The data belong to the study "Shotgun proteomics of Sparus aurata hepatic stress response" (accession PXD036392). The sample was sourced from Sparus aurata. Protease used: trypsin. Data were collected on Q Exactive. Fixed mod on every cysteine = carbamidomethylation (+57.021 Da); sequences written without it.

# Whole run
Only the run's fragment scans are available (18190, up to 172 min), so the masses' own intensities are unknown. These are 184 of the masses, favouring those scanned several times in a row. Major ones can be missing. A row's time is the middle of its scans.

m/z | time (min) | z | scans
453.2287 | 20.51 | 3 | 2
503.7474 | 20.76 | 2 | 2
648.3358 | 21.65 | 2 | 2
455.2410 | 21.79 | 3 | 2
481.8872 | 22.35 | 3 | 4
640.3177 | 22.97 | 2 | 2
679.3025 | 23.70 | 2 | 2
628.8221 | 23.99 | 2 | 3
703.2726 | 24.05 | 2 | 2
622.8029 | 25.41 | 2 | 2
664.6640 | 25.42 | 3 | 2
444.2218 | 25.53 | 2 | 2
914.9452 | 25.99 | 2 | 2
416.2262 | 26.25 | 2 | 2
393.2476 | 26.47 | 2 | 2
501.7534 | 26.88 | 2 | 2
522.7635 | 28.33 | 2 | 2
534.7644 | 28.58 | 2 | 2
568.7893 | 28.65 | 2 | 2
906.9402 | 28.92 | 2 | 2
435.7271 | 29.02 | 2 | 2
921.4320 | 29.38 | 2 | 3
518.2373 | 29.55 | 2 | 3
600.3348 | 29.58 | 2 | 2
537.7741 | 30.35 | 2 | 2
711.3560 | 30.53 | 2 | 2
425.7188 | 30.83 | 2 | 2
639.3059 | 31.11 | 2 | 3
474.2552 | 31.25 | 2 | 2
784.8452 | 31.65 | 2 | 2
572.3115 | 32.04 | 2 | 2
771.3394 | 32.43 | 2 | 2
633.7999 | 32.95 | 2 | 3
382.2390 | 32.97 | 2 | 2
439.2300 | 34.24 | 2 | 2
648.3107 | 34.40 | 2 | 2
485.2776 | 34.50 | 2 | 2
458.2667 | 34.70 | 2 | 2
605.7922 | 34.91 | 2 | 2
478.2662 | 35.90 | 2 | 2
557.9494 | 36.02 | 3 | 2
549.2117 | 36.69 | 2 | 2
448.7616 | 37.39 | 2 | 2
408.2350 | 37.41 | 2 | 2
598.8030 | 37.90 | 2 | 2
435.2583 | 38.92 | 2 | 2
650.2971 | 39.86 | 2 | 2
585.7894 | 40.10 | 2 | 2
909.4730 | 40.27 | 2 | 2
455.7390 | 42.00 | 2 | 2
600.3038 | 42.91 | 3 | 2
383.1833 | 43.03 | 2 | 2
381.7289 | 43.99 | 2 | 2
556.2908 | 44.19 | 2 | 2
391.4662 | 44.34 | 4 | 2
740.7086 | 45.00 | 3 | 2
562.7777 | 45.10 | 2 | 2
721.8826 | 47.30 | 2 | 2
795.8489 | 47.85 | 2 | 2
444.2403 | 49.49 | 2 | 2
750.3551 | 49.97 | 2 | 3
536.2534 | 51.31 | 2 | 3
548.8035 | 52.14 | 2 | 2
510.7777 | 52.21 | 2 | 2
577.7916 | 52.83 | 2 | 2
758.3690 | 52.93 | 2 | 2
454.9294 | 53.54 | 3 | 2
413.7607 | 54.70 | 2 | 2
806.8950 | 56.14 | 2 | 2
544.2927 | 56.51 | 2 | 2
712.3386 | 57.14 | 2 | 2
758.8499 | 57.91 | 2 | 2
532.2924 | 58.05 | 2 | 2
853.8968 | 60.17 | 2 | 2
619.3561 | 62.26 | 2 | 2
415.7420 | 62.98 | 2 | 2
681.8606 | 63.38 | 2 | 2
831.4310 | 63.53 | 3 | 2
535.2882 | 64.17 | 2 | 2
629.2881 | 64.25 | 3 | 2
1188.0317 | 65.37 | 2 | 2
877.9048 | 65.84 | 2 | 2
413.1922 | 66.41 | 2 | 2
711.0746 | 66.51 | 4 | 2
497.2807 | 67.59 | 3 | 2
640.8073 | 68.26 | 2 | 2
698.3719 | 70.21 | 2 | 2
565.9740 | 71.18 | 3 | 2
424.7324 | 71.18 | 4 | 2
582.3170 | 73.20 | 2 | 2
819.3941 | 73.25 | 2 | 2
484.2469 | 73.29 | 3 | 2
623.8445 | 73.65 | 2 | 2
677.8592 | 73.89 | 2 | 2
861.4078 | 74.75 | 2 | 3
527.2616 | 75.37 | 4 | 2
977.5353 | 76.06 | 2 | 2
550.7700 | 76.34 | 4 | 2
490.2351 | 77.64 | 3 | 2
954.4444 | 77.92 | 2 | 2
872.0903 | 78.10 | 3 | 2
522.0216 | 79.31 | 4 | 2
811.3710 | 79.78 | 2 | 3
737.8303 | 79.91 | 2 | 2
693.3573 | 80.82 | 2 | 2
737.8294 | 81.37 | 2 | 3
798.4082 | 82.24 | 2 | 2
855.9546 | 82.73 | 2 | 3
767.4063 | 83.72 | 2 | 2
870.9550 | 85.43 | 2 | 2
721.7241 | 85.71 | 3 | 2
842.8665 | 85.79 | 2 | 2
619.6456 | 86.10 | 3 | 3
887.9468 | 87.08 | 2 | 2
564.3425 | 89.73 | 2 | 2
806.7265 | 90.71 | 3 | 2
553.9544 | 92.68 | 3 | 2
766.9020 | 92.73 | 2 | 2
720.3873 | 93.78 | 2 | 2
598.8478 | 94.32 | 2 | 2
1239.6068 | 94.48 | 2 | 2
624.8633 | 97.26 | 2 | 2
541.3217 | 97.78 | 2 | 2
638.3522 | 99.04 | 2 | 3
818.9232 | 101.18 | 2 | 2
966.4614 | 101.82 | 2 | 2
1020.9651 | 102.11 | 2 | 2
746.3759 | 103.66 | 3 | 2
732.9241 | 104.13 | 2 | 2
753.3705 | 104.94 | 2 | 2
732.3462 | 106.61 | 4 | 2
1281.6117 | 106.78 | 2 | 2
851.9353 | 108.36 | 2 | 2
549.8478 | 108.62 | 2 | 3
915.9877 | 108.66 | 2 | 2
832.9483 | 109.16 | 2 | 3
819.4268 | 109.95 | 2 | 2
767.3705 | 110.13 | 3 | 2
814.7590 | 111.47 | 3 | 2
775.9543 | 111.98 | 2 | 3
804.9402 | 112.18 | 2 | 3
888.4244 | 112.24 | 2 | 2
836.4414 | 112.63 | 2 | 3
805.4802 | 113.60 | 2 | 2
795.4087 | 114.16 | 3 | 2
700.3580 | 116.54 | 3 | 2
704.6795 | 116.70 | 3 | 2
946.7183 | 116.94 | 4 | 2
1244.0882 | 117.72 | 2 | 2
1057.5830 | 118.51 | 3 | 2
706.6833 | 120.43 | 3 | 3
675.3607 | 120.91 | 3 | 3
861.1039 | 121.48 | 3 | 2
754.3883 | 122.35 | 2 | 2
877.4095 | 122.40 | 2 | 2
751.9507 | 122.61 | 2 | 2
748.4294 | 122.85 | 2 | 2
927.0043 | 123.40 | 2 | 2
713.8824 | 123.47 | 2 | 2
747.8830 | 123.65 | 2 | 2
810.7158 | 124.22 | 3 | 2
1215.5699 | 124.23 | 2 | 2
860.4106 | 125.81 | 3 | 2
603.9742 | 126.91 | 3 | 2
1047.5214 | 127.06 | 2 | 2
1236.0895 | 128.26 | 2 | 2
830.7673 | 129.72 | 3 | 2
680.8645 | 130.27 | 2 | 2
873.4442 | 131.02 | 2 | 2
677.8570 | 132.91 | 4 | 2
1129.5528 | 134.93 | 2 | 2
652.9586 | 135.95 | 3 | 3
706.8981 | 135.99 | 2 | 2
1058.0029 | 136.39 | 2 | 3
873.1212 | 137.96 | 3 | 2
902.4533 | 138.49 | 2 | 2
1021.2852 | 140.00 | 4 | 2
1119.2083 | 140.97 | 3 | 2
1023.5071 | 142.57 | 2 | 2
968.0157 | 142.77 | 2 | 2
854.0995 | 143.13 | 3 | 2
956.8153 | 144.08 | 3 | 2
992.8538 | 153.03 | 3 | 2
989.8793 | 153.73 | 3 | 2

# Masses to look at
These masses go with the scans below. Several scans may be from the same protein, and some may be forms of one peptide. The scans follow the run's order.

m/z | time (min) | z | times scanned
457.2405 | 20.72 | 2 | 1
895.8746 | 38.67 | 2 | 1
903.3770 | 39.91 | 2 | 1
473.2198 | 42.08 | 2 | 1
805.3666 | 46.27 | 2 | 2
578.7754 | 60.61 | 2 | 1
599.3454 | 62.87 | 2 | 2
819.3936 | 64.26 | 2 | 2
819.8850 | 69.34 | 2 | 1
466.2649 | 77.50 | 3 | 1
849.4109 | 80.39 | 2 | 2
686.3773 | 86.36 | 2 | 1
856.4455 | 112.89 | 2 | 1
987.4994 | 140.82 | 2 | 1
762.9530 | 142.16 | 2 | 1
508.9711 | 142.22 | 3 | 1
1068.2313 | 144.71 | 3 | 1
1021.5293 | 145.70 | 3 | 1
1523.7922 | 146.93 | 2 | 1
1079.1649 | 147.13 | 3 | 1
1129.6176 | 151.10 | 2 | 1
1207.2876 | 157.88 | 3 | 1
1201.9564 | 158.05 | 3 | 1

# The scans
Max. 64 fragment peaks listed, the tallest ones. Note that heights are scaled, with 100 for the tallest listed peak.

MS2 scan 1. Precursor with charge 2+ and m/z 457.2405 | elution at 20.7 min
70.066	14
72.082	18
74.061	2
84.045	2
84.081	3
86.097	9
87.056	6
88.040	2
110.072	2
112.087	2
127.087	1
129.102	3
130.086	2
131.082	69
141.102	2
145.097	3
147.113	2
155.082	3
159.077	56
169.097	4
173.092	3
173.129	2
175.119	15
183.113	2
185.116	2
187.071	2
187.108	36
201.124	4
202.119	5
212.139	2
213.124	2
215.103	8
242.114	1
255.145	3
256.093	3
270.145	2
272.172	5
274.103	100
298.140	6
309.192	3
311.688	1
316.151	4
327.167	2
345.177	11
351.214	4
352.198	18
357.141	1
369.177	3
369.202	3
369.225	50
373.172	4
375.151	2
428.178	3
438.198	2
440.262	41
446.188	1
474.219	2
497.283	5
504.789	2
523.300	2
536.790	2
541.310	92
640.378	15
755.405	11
Hits:
1. SADVTAPPR [99%]
Source protein: Fatty acid synthase (FASN, A0A671VHI1)
What each peak is:
y1 175.119
y2 272.172
y3 369.225
y4 440.262
y5 541.310
y6 640.378
y7 755.405
b2 159.077
b3 274.103
b4 373.172
b5 474.219
y2-17 255.145
y3-18 351.214
y3-17 352.198
y5-18 523.300
y6-18^2 311.688
y7-18^2 369.202
b3-18 256.093
a2 131.082
a4 345.177
internal-AP-28 141.102
internal-TA-28 145.097
internal-TA-18 155.082
internal-AP 169.097
internal-TA 173.092
internal-VT-28 173.129
internal-VT-18 183.113
internal-AD 187.071
internal-DV-28 187.108
internal-VT 201.124
internal-DV 215.103
internal-TAP 270.145
internal-DVT-18 298.140
internal-DVT 316.151
immonium P 70.066
immonium V 72.082
immonium T 74.061
immonium D 88.040
immonium R-17 112.087

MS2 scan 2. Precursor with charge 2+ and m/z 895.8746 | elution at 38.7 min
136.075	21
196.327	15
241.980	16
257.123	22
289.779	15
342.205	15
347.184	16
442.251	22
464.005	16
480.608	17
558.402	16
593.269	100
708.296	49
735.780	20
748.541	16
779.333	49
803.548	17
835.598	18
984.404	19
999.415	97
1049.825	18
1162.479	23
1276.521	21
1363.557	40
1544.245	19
Hits:
1. GNAGQSNYGYAN(+0.98)SAMER [90%]
Source protein: Fatty acid synthase (FASN, A0A671VHI1)
What each peak is:
y5 593.269
y6 708.296
y7 779.333
y9 999.415
y10 1162.479
y11 1276.521
y12 1363.557
internal-AGQ 257.123
immonium Y 136.075

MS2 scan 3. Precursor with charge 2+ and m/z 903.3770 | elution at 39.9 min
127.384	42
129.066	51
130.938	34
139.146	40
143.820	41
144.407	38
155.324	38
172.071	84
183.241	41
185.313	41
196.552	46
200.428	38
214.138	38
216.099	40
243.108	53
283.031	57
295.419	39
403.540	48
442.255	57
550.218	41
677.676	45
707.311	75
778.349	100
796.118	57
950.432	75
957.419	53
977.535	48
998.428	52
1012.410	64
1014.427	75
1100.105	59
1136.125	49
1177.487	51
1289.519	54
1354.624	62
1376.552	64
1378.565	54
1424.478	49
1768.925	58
Relative to scan 2, the neutral mass is about 15.00 Da heavier. Shifted by that mass: scan 2's y9 to 1014.427, y10 to 1177.487, y12 to 1378.565.
Hits:
1. GNAGQSNYGYANSAM(+15.99)ER [90%]
Source protein: Fatty acid synthase (FASN, A0A671VHI1)
What each peak is:
y9 1014.427
y10 1177.487
y12 1378.565
b2 172.071
b3 243.108
b10 1012.410
y9-64 950.432

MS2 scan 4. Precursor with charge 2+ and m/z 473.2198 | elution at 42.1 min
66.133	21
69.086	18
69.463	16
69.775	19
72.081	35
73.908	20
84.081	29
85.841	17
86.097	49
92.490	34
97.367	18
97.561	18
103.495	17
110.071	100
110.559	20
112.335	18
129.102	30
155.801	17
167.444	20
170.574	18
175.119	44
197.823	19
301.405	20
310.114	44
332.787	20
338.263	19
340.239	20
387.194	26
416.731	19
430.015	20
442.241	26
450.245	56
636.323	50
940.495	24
Hits:
1. DGHWGAFR [99%]
Source protein: Fatty acid synthase (FASN, A0A671VHI1)
What each peak is:
y1 175.119
y4 450.245
y5 636.323
y6^2 387.194
b3 310.114
immonium H 110.071

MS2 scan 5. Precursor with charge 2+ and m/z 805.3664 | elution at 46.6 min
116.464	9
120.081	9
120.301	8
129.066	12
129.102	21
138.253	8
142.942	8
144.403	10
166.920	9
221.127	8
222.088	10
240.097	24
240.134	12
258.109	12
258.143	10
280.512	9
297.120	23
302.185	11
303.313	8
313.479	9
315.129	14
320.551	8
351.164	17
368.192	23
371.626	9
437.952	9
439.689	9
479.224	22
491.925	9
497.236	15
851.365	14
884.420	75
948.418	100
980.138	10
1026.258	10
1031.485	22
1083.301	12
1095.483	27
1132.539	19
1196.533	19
Hits:
1. EQGVTFPSGEM(+15.99)QQR [90%]
Source protein: Fatty acid synthase (FASN, A0A671VHI1)
What each peak is:
y7 851.365
y8 948.418
y9 1095.483
y10 1196.533
b2 258.109
b3 315.129
y8-64 884.420
y9-64 1031.485
y10-64 1132.539
b2-18 240.097
b3-18 297.120
b5-18 497.236
internal-GVT-18 240.134
internal-GVT 258.143
immonium F 120.081

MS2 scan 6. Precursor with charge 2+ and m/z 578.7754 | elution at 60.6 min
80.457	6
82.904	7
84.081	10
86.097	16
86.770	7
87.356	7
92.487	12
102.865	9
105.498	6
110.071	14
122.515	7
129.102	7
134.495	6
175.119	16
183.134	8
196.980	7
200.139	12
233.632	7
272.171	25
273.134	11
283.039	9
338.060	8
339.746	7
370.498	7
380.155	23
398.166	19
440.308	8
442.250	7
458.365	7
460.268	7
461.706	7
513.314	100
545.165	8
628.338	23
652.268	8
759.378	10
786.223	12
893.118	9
Hits:
1. (-17.03)-QANTMDPQLR [90%]
Source protein: Fatty acid synthase (FASN, A0A671VHI1)
What each peak is:
y1 175.119
y4 513.314
y5 628.338
y6 759.378
b4 398.166
b4-18 380.155
immonium L/I 86.097

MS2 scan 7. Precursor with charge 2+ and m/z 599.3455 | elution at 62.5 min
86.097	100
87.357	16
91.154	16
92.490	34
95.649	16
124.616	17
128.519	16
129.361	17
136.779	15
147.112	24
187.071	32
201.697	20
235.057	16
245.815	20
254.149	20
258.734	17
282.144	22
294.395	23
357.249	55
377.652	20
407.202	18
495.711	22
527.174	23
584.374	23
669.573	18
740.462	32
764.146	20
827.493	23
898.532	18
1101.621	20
Hits:
1. EGIASGVVQPLK [99%]
Source protein: Fatty acid synthase (FASN, A0A671VHI1)
What each peak is:
y1 147.112
y3 357.249
y5 584.374
y7 740.462
y8 827.493
y9 898.532
b2 187.071
b3-18 282.144
immonium L/I 86.097

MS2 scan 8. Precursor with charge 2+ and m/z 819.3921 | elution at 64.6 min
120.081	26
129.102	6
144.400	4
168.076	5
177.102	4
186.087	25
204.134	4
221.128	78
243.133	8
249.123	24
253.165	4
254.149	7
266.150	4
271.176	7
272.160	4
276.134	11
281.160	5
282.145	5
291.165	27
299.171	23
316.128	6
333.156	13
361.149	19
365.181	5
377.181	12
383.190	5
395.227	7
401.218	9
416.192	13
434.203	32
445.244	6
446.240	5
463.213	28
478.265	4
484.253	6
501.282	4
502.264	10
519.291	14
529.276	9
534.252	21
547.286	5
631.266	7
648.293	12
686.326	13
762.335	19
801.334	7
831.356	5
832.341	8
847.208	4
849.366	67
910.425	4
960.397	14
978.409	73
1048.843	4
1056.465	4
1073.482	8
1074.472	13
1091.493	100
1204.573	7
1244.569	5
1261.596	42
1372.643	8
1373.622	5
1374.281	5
Hits:
1. TFQGILESNNAGDSGK [99%]
Source protein: Fatty acid synthase (FASN, A0A671VHI1)
What each peak is:
y2 204.134
y3 291.165
y5 463.213
y6 534.252
y7 648.293
y8 762.335
y9 849.366
y10 978.409
y11 1091.493
y12 1204.573
y13 1261.596
b2 249.123
b3 377.181
b4 434.203
b5 547.286
y1-18 129.102
y7-17 631.266
y9-18 831.356
y9-17 832.341
y10-18 960.397
y11-18 1073.482
y11-17 1074.472
y13-17 1244.569
y14-18^2 686.326
b4-18 416.192
b5-18 529.276
a2 221.128
a5 519.291
internal-QG 186.087
internal-LE 243.133
internal-FQ 276.134
internal-QGI 299.171
internal-FQG 333.156
internal-FQGI 446.240
immonium F 120.081

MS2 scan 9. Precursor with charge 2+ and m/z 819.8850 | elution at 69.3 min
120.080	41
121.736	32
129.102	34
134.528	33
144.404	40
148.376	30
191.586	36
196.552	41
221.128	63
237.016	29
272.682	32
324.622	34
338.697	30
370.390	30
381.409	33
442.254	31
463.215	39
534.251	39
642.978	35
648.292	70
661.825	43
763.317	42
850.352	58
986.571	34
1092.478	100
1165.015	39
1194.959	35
Compared with scan 8, this peptide measures about 0.99 Da heavier. The peaks in common include that scan's y5, y6 and y7. Moved by the same mass: scan 8's y8 to 763.317, y9 to 850.352, y11 to 1092.478.
Hits:
1. TFQGILESN(+0.98)NAGDSGK [80%]
2. TFQGILESNN(+0.98)AGDSGK [10%]
Source protein: Fatty acid synthase (FASN, A0A671VHI1)
What each peak is for the first candidate:
y5 463.215
y6 534.251
y7 648.292
y8 763.317
y9 850.352
y11 1092.478
y1-18 129.102
a2 221.128
immonium F 120.080

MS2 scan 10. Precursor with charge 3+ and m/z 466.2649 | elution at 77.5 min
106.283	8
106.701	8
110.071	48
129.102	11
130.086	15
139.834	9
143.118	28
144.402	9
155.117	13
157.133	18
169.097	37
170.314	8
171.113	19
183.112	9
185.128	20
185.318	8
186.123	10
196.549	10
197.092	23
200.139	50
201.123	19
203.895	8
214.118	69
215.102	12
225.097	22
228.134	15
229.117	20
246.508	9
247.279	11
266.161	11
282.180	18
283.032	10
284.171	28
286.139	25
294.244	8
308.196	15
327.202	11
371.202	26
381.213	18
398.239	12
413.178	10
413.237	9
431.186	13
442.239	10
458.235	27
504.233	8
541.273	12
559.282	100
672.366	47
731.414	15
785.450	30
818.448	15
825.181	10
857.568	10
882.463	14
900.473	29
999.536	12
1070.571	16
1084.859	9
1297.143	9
Hits:
1. VNIAVDLITSSHK [99%]
Source protein: Fatty acid synthase (FASN, A0A671VHI1)
What each peak is:
y2 284.171
y3 371.202
y4 458.235
y5 559.282
y6 672.366
y7 785.450
y8 900.473
y9 999.536
b2 214.118
b3 327.202
b4 398.239
y1-18 129.102
y1-17 130.086
y2-18 266.161
y5-18 541.273
y8-18 882.463
b2-17 197.092
b4-17 381.213
a2 186.123
internal-AV-28 143.118
internal-IA-28 157.133
internal-AV 171.113
internal-IA 185.128
internal-NI-28 200.139
internal-DL-28 201.123
internal-VD 215.102
internal-SH 225.097
internal-NI 228.134
internal-DL 229.117
internal-AVD 286.139
internal-TSSH 413.178
immonium H 110.071

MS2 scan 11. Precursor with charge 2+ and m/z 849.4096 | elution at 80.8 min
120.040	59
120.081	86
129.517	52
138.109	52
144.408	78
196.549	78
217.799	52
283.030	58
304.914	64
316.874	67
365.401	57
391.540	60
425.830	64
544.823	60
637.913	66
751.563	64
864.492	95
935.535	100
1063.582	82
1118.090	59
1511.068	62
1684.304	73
Hits:
1. EQM(+15.99)TEQAYVNVLTR [60%]
Source protein: Fatty acid synthase (FASN, A0A671VHI1), if the peptide is right
What each peak is:
y7 864.492
y8 935.535
y9 1063.582

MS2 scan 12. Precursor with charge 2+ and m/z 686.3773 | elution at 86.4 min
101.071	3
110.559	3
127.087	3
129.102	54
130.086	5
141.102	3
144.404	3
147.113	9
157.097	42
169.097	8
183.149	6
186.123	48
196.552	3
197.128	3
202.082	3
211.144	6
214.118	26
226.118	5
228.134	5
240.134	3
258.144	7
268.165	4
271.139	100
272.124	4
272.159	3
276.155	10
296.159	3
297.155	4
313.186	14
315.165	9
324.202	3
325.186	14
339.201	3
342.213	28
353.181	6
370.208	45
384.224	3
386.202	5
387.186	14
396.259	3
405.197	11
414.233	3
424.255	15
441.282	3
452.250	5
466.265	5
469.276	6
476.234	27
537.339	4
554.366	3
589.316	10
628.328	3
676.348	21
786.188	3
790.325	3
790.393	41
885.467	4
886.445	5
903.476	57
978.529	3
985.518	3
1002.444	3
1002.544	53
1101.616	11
Hits:
1. GVNVVLNSLAEEK [99%]
Source protein: Fatty acid synthase (FASN, A0A671VHI1)
What each peak is:
y1 147.113
y2 276.155
y3 405.197
y4 476.234
y5 589.316
y6 676.348
y7 790.393
y8 903.476
y9 1002.544
y10 1101.616
b2 157.097
b3 271.139
b4 370.208
b5 469.276
y1-17 130.086
y2-18 258.144
y3-18 387.186
y8-18 885.467
y8-17 886.445
y9-17 985.518
b4-17 353.181
a2 129.102
a4 342.213
a5 441.282
internal-VN-28 186.123
internal-NS 202.082
internal-VN 214.118
internal-LN 228.134
internal-SLA 272.159
internal-LNS-18 297.155
internal-VNV 313.186
internal-LNS 315.165
internal-NSLA 386.202
internal-VLNS 414.233

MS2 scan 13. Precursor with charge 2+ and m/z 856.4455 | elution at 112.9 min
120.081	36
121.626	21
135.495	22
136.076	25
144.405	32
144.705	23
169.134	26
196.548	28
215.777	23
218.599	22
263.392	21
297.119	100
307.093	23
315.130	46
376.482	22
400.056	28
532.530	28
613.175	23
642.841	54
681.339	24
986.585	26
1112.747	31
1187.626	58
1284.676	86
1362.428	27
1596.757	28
Hits:
1. EANLPPGGMAAVGLTWK [60%]
Source protein: Fatty acid synthase (FASN, A0A671VHI1), if the peptide is right
What each peak is:
y12 1187.626
y13 1284.676
y13^2 642.841
b3 315.130
b3-18 297.119

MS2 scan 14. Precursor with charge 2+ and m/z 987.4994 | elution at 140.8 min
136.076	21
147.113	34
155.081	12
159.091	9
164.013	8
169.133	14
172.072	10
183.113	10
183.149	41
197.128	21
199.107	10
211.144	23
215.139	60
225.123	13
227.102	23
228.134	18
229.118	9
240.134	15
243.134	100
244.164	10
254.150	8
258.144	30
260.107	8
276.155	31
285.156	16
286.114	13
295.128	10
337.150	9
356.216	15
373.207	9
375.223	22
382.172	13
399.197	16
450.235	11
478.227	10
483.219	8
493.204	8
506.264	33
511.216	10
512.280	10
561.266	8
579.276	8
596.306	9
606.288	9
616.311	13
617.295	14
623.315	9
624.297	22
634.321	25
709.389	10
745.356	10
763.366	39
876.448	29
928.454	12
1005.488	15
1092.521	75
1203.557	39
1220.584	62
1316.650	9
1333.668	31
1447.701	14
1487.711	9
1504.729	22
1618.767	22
Hits:
1. LELNGNLQSELEQMVEK [99%]
Source protein: Fatty acid synthase (FASN, A0A671VHI1)
What each peak is:
y1 147.113
y2 276.155
y3 375.223
y4 506.264
y5 634.321
y6 763.366
y7 876.448
y8 1005.488
y9 1092.521
y10 1220.584
y11 1333.668
y12 1447.701
y13 1504.729
y14 1618.767
b2 243.134
b3 356.216
y2-18 258.144
y5-18 616.311
y5-17 617.295
y6-18 745.356
y10-17 1203.557
y11-17 1316.650
y13-17 1487.711
b2-18 225.123
b6-18 623.315
b6-17 624.297
a2 215.139
internal-NG 172.072
internal-LN 228.134
internal-VE 229.118
internal-QM 260.107
internal-LNG 285.156
internal-NGN 286.114
internal-LNGN 399.197

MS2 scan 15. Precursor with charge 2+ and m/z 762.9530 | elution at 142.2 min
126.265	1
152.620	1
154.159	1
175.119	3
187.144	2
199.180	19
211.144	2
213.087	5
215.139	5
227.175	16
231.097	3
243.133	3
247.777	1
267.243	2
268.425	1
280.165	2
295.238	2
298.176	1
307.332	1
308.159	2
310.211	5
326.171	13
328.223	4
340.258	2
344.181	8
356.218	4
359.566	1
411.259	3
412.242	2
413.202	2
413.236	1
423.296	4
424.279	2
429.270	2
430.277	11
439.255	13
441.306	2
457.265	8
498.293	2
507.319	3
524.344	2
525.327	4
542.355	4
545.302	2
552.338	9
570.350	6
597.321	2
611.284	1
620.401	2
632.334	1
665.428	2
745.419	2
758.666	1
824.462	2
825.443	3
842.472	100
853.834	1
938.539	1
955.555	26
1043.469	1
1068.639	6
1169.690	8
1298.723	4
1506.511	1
Hits:
1. LLETLLPLSDLAAR [99%]
Source protein: Fatty acid synthase (FASN, A0A671VHI1)
What each peak is:
y1 175.119
y4 430.277
y5 545.302
y6 632.334
y7 745.419
y8 842.472
y9 955.555
y10 1068.639
y11 1169.690
y12 1298.723
b2 227.175
b3 356.218
b4 457.265
b5 570.350
y8-18 824.462
y8-17 825.443
b4-18 439.255
b5-18 552.338
b6-18 665.428
a2 199.180
a3 328.223
a4 429.270
a5 542.355
internal-TL-28 187.144
internal-LP 211.144
internal-ET-18 213.087
internal-TL 215.139
internal-ET 231.097
internal-LE 243.133
internal-PLS-18 280.165
internal-PLS 298.176
internal-LET-18 326.171
internal-LET 344.181
internal-LPLS 411.259
internal-PLSD 413.202
internal-PLSDLA 597.321

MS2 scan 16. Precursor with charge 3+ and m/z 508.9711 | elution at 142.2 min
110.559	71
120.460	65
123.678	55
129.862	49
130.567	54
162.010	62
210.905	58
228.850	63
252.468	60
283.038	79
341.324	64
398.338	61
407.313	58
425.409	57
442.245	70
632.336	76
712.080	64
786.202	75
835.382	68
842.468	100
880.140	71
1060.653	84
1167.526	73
Hits:
1. LLETLLPLSDLAAR [60%]
Source protein: Fatty acid synthase (FASN, A0A671VHI1), if the peptide is right
What each peak is:
y6 632.336
y8 842.468

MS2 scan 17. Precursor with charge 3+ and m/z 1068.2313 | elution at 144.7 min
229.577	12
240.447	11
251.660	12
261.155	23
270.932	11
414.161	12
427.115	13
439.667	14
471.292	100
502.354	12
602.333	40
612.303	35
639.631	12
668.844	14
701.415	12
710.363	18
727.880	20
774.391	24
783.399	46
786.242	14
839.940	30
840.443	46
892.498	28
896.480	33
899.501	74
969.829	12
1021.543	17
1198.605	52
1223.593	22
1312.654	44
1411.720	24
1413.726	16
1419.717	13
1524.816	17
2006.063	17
Hits:
1. RDGIHSLLESDLTQLLVNPSDPTVMPLNK [99%]
Source protein: Fatty acid synthase (FASN, A0A671VHI1)
What each peak is:
y2 261.155
y4 471.292
y5 602.333
y8 899.501
y11 1198.605
y12 1312.654
y13 1411.720
y14 1524.816
b8 892.498
b9 1021.543
b11 1223.593
b11^2 612.303
b12^2 668.844
b14^2 783.399
b15^2 839.940
b16^2 896.480
b13-18 1419.717
b13-18^2 710.363
b14-18^2 774.391
internal-NPSD 414.161
b15^2 isotope 840.443

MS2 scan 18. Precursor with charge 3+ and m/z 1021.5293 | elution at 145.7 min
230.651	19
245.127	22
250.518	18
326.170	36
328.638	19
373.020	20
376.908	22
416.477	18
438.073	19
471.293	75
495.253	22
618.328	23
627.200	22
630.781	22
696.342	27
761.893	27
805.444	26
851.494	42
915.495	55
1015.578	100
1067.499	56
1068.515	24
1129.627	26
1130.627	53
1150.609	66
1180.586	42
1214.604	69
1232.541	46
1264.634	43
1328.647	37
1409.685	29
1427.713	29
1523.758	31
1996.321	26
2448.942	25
Hits:
1. DGIHSLLESDLTQLLVNPSDPTVM(+15.99)PLNK [90%]
Source protein: Fatty acid synthase (FASN, A0A671VHI1)
What each peak is:
y4 471.293
y5 618.328
y8 915.495
y11 1214.604
y12 1328.647
y13 1427.713
b10 1067.499
b11 1180.586
b13 1409.685
b14^2 761.893
y8-64 851.494
y11-64 1150.609
y14-17 1523.758
b13-18^2 696.342

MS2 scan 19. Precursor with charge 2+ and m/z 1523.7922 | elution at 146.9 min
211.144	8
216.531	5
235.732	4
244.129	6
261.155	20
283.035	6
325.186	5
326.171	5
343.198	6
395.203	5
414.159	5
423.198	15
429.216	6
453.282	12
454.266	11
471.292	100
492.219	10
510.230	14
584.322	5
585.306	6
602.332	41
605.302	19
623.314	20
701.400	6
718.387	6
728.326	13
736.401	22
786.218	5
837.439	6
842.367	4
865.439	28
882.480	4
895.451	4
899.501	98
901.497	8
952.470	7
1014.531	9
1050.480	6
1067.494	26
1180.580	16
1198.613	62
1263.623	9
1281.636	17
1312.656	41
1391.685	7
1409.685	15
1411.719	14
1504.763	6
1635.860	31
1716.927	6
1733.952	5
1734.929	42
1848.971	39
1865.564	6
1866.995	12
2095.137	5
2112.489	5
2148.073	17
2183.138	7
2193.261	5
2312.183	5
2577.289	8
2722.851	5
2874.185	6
Against scan 18, the neutral mass is about 16.00 Da lighter. Shared peaks include that scan's b10, b11, b13 and y4. Moved by the same mass: that scan's y5 to 602.332, y8 to 899.501, y11 to 1198.613, y12 to 1312.656, y13 to 1411.719.
Hits:
1. DGIHSLLESDLTQLLVNPSDPTVMPLNK [99%]
Source protein: Fatty acid synthase (FASN, A0A671VHI1)
What each peak is:
y2 261.155
y4 471.292
y5 602.332
y6 701.400
y8 899.501
y9 1014.531
y11 1198.613
y12 1312.656
y13 1411.719
y17 1866.995
b4 423.198
b5 510.230
b6 623.314
b7 736.401
b8 865.439
b9 952.470
b10 1067.494
b11 1180.580
b12 1281.636
b13 1409.685
b15 1635.860
b16 1734.929
b17 1848.971
b20 2148.073
y2-17 244.129
y4-18 453.282
y4-17 454.266
y5-17 585.306
y8-17 882.480
b5-18 492.219
b6-18 605.302
b7-18 718.387
b12-18 1263.623
b13-18 1391.685
b14-18 1504.763
b16-18 1716.927
a4 395.203
internal-PL 211.144
internal-PLN 325.186
internal-LTQ 343.198
internal-NPSD 414.159
internal-PTVM 429.216

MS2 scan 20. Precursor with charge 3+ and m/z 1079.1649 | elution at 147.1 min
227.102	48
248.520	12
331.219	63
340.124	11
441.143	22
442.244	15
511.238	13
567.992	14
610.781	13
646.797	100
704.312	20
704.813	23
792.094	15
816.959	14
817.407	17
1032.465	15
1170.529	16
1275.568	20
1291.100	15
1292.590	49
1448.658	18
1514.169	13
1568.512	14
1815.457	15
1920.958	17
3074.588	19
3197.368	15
Hits:
1. LPESNNLEEFWENLIN(+0.98)GVDMVTEDDRR [90%]
Source protein: Fatty acid synthase (FASN, A0A671VHI1)
What each peak is:
y2 331.219
y8^2 511.238
y11 1292.590
y11^2 646.797
y12^2 704.312
y14^2 817.407
y21^2 1291.100
y24^2 1448.658
y11-17 1275.568
internal-PE 227.102
y12^2 isotope 704.813

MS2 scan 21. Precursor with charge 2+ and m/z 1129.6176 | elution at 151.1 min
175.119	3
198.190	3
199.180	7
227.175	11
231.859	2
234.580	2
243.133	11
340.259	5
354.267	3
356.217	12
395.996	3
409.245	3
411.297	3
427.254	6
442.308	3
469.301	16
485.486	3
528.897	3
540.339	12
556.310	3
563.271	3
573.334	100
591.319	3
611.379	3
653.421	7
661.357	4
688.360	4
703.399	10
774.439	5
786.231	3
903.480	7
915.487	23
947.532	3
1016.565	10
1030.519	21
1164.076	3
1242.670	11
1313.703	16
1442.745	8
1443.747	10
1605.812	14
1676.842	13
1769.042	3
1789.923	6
Hits:
1. LLLEIAYEAIVDGGLDPSTLR [99%]
Source protein: Fatty acid synthase (FASN, A0A671VHI1)
What each peak is:
y1 175.119
y5 573.334
y6 688.360
y9 915.487
y10 1030.519
y12 1242.670
y13 1313.703
y14 1442.745
y15 1605.812
y16 1676.842
y17 1789.923
b2 227.175
b3 340.259
b4 469.301
b6 653.421
b9 1016.565
y5-17 556.310
a2 199.180
internal-LE 243.133
internal-LLE 356.217
internal-LEIA 427.254
y14 isotope 1443.747

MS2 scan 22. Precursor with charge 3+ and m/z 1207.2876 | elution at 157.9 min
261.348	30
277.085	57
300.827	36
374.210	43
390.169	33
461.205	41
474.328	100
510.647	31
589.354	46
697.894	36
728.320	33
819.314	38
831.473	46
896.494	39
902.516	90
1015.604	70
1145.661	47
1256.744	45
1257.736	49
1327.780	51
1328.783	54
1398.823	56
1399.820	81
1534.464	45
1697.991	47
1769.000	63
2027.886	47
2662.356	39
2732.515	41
Hits:
1. LLM(+15.99)EADDATFEDTVHAFVSLAAIQIAEIDLLTK [90%]
Source protein: Fatty acid synthase (FASN, A0A671VHI1)
What each peak is:
y4 474.328
y5 589.354
y7 831.473
y8 902.516
y9 1015.604
y11 1256.744
y12 1327.780
y13 1398.823
y16 1697.991
b3 374.210
internal-M(+15.99)E 277.085
internal-LM(+15.99)E 390.169
internal-LM(+15.99)EA 461.205
y12 isotope 1328.783
y13 isotope 1399.820

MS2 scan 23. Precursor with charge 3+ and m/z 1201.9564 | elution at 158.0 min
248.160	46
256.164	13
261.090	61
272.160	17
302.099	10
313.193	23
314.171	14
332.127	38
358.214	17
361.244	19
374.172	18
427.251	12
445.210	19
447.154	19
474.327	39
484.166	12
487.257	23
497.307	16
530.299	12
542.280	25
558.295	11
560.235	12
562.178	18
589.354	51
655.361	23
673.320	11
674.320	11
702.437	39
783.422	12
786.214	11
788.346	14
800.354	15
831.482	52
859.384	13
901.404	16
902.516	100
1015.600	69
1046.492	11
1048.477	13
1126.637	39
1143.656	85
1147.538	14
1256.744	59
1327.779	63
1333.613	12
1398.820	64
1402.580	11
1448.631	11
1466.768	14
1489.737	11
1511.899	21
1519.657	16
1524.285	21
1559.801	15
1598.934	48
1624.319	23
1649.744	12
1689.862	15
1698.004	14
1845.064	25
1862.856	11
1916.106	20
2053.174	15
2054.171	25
Compared with scan 22, the neutral mass is about 15.99 Da lighter. The peaks in common include that scan's y5, y7, y8, y9, y11, y12, y13 and y16. Moved by the same mass: scan 22's b3 to 358.214.
Hits:
1. LLMEADDATFEDTVHAFVSLAAIQIAEIDLLTK [99%]
Source protein: Fatty acid synthase (FASN, A0A671VHI1)
What each peak is:
y2 248.160
y3 361.244
y4 474.327
y5 589.354
y6 702.437
y7 831.482
y8 902.516
y9 1015.600
y10 1143.656
y11 1256.744
y12 1327.779
y13 1398.820
y14 1511.899
y15 1598.934
y16 1698.004
y17 1845.064
y18 1916.106
y19 2053.174
b3 358.214
b4 487.257
b5 558.295
b6 673.320
b7 788.346
b8 859.384
y10-17 1126.637
a5 530.299
internal-LAA 256.164
internal-ME 261.090
internal-SLA 272.160
internal-ADD 302.099
internal-IAE 314.171
internal-MEA 332.127
internal-LME 374.172
internal-IAEI 427.251
internal-LMEA 445.210
internal-MEAD 447.154
y19 isotope 2054.171

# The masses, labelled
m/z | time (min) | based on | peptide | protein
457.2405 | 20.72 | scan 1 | SADVTAPPR | FASN
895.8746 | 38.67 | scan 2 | GNAGQSNYGYAN(+0.98)SAMER | FASN
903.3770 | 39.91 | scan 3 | GNAGQSNYGYANSAM(+15.99)ER | FASN
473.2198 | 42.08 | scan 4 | DGHWGAFR | FASN
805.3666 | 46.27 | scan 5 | EQGVTFPSGEM(+15.99)QQR | FASN
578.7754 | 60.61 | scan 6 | (-17.03)-QANTMDPQLR | FASN
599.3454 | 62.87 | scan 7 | EGIASGVVQPLK | FASN
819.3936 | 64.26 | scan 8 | TFQGILESNNAGDSGK | FASN
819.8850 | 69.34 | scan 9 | TFQGILESN(+0.98)NAGDSGK (site uncertain) | FASN
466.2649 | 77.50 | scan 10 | VNIAVDLITSSHK | FASN
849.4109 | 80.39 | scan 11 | EQM(+15.99)TEQAYVNVLTR (uncertain) | FASN, if the peptide is right
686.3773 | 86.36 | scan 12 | GVNVVLNSLAEEK | FASN
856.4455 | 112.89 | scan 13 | EANLPPGGMAAVGLTWK (uncertain) | FASN, if the peptide is right
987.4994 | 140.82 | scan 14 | LELNGNLQSELEQMVEK | FASN
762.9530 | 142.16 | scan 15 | LLETLLPLSDLAAR | FASN
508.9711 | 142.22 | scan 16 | LLETLLPLSDLAAR (uncertain) | FASN, if the peptide is right
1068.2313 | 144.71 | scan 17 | RDGIHSLLESDLTQLLVNPSDPTVMPLNK | FASN
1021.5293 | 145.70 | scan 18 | DGIHSLLESDLTQLLVNPSDPTVM(+15.99)PLNK | FASN
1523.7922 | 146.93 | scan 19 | DGIHSLLESDLTQLLVNPSDPTVMPLNK | FASN
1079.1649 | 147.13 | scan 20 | LPESNNLEEFWENLIN(+0.98)GVDMVTEDDRR | FASN
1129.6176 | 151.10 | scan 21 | LLLEIAYEAIVDGGLDPSTLR | FASN
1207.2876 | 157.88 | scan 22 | LLM(+15.99)EADDATFEDTVHAFVSLAAIQIAEIDLLTK | FASN
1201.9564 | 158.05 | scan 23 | LLMEADDATFEDTVHAFVSLAAIQIAEIDLLTK | FASN

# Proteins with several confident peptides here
- Scans 1, 2, 3, 4, 5, 6, 7, 8, 9, 10, 12, 14, 15, 17, 18, 19, 20, 21, 22 and 23: 16 peptides of Fatty acid synthase (FASN, A0A671VHI1). These scans cover residues 13-39, 71-101, 258-271, 410-418, 537-569, 1008-1023, 1196-1212, 1519-1526, 1749-1761, 1825-1836, 2036-2052, 2213-2241 and 2385-2411 of its 2513 residues. Scans 11, 13 and 16 may belong here too.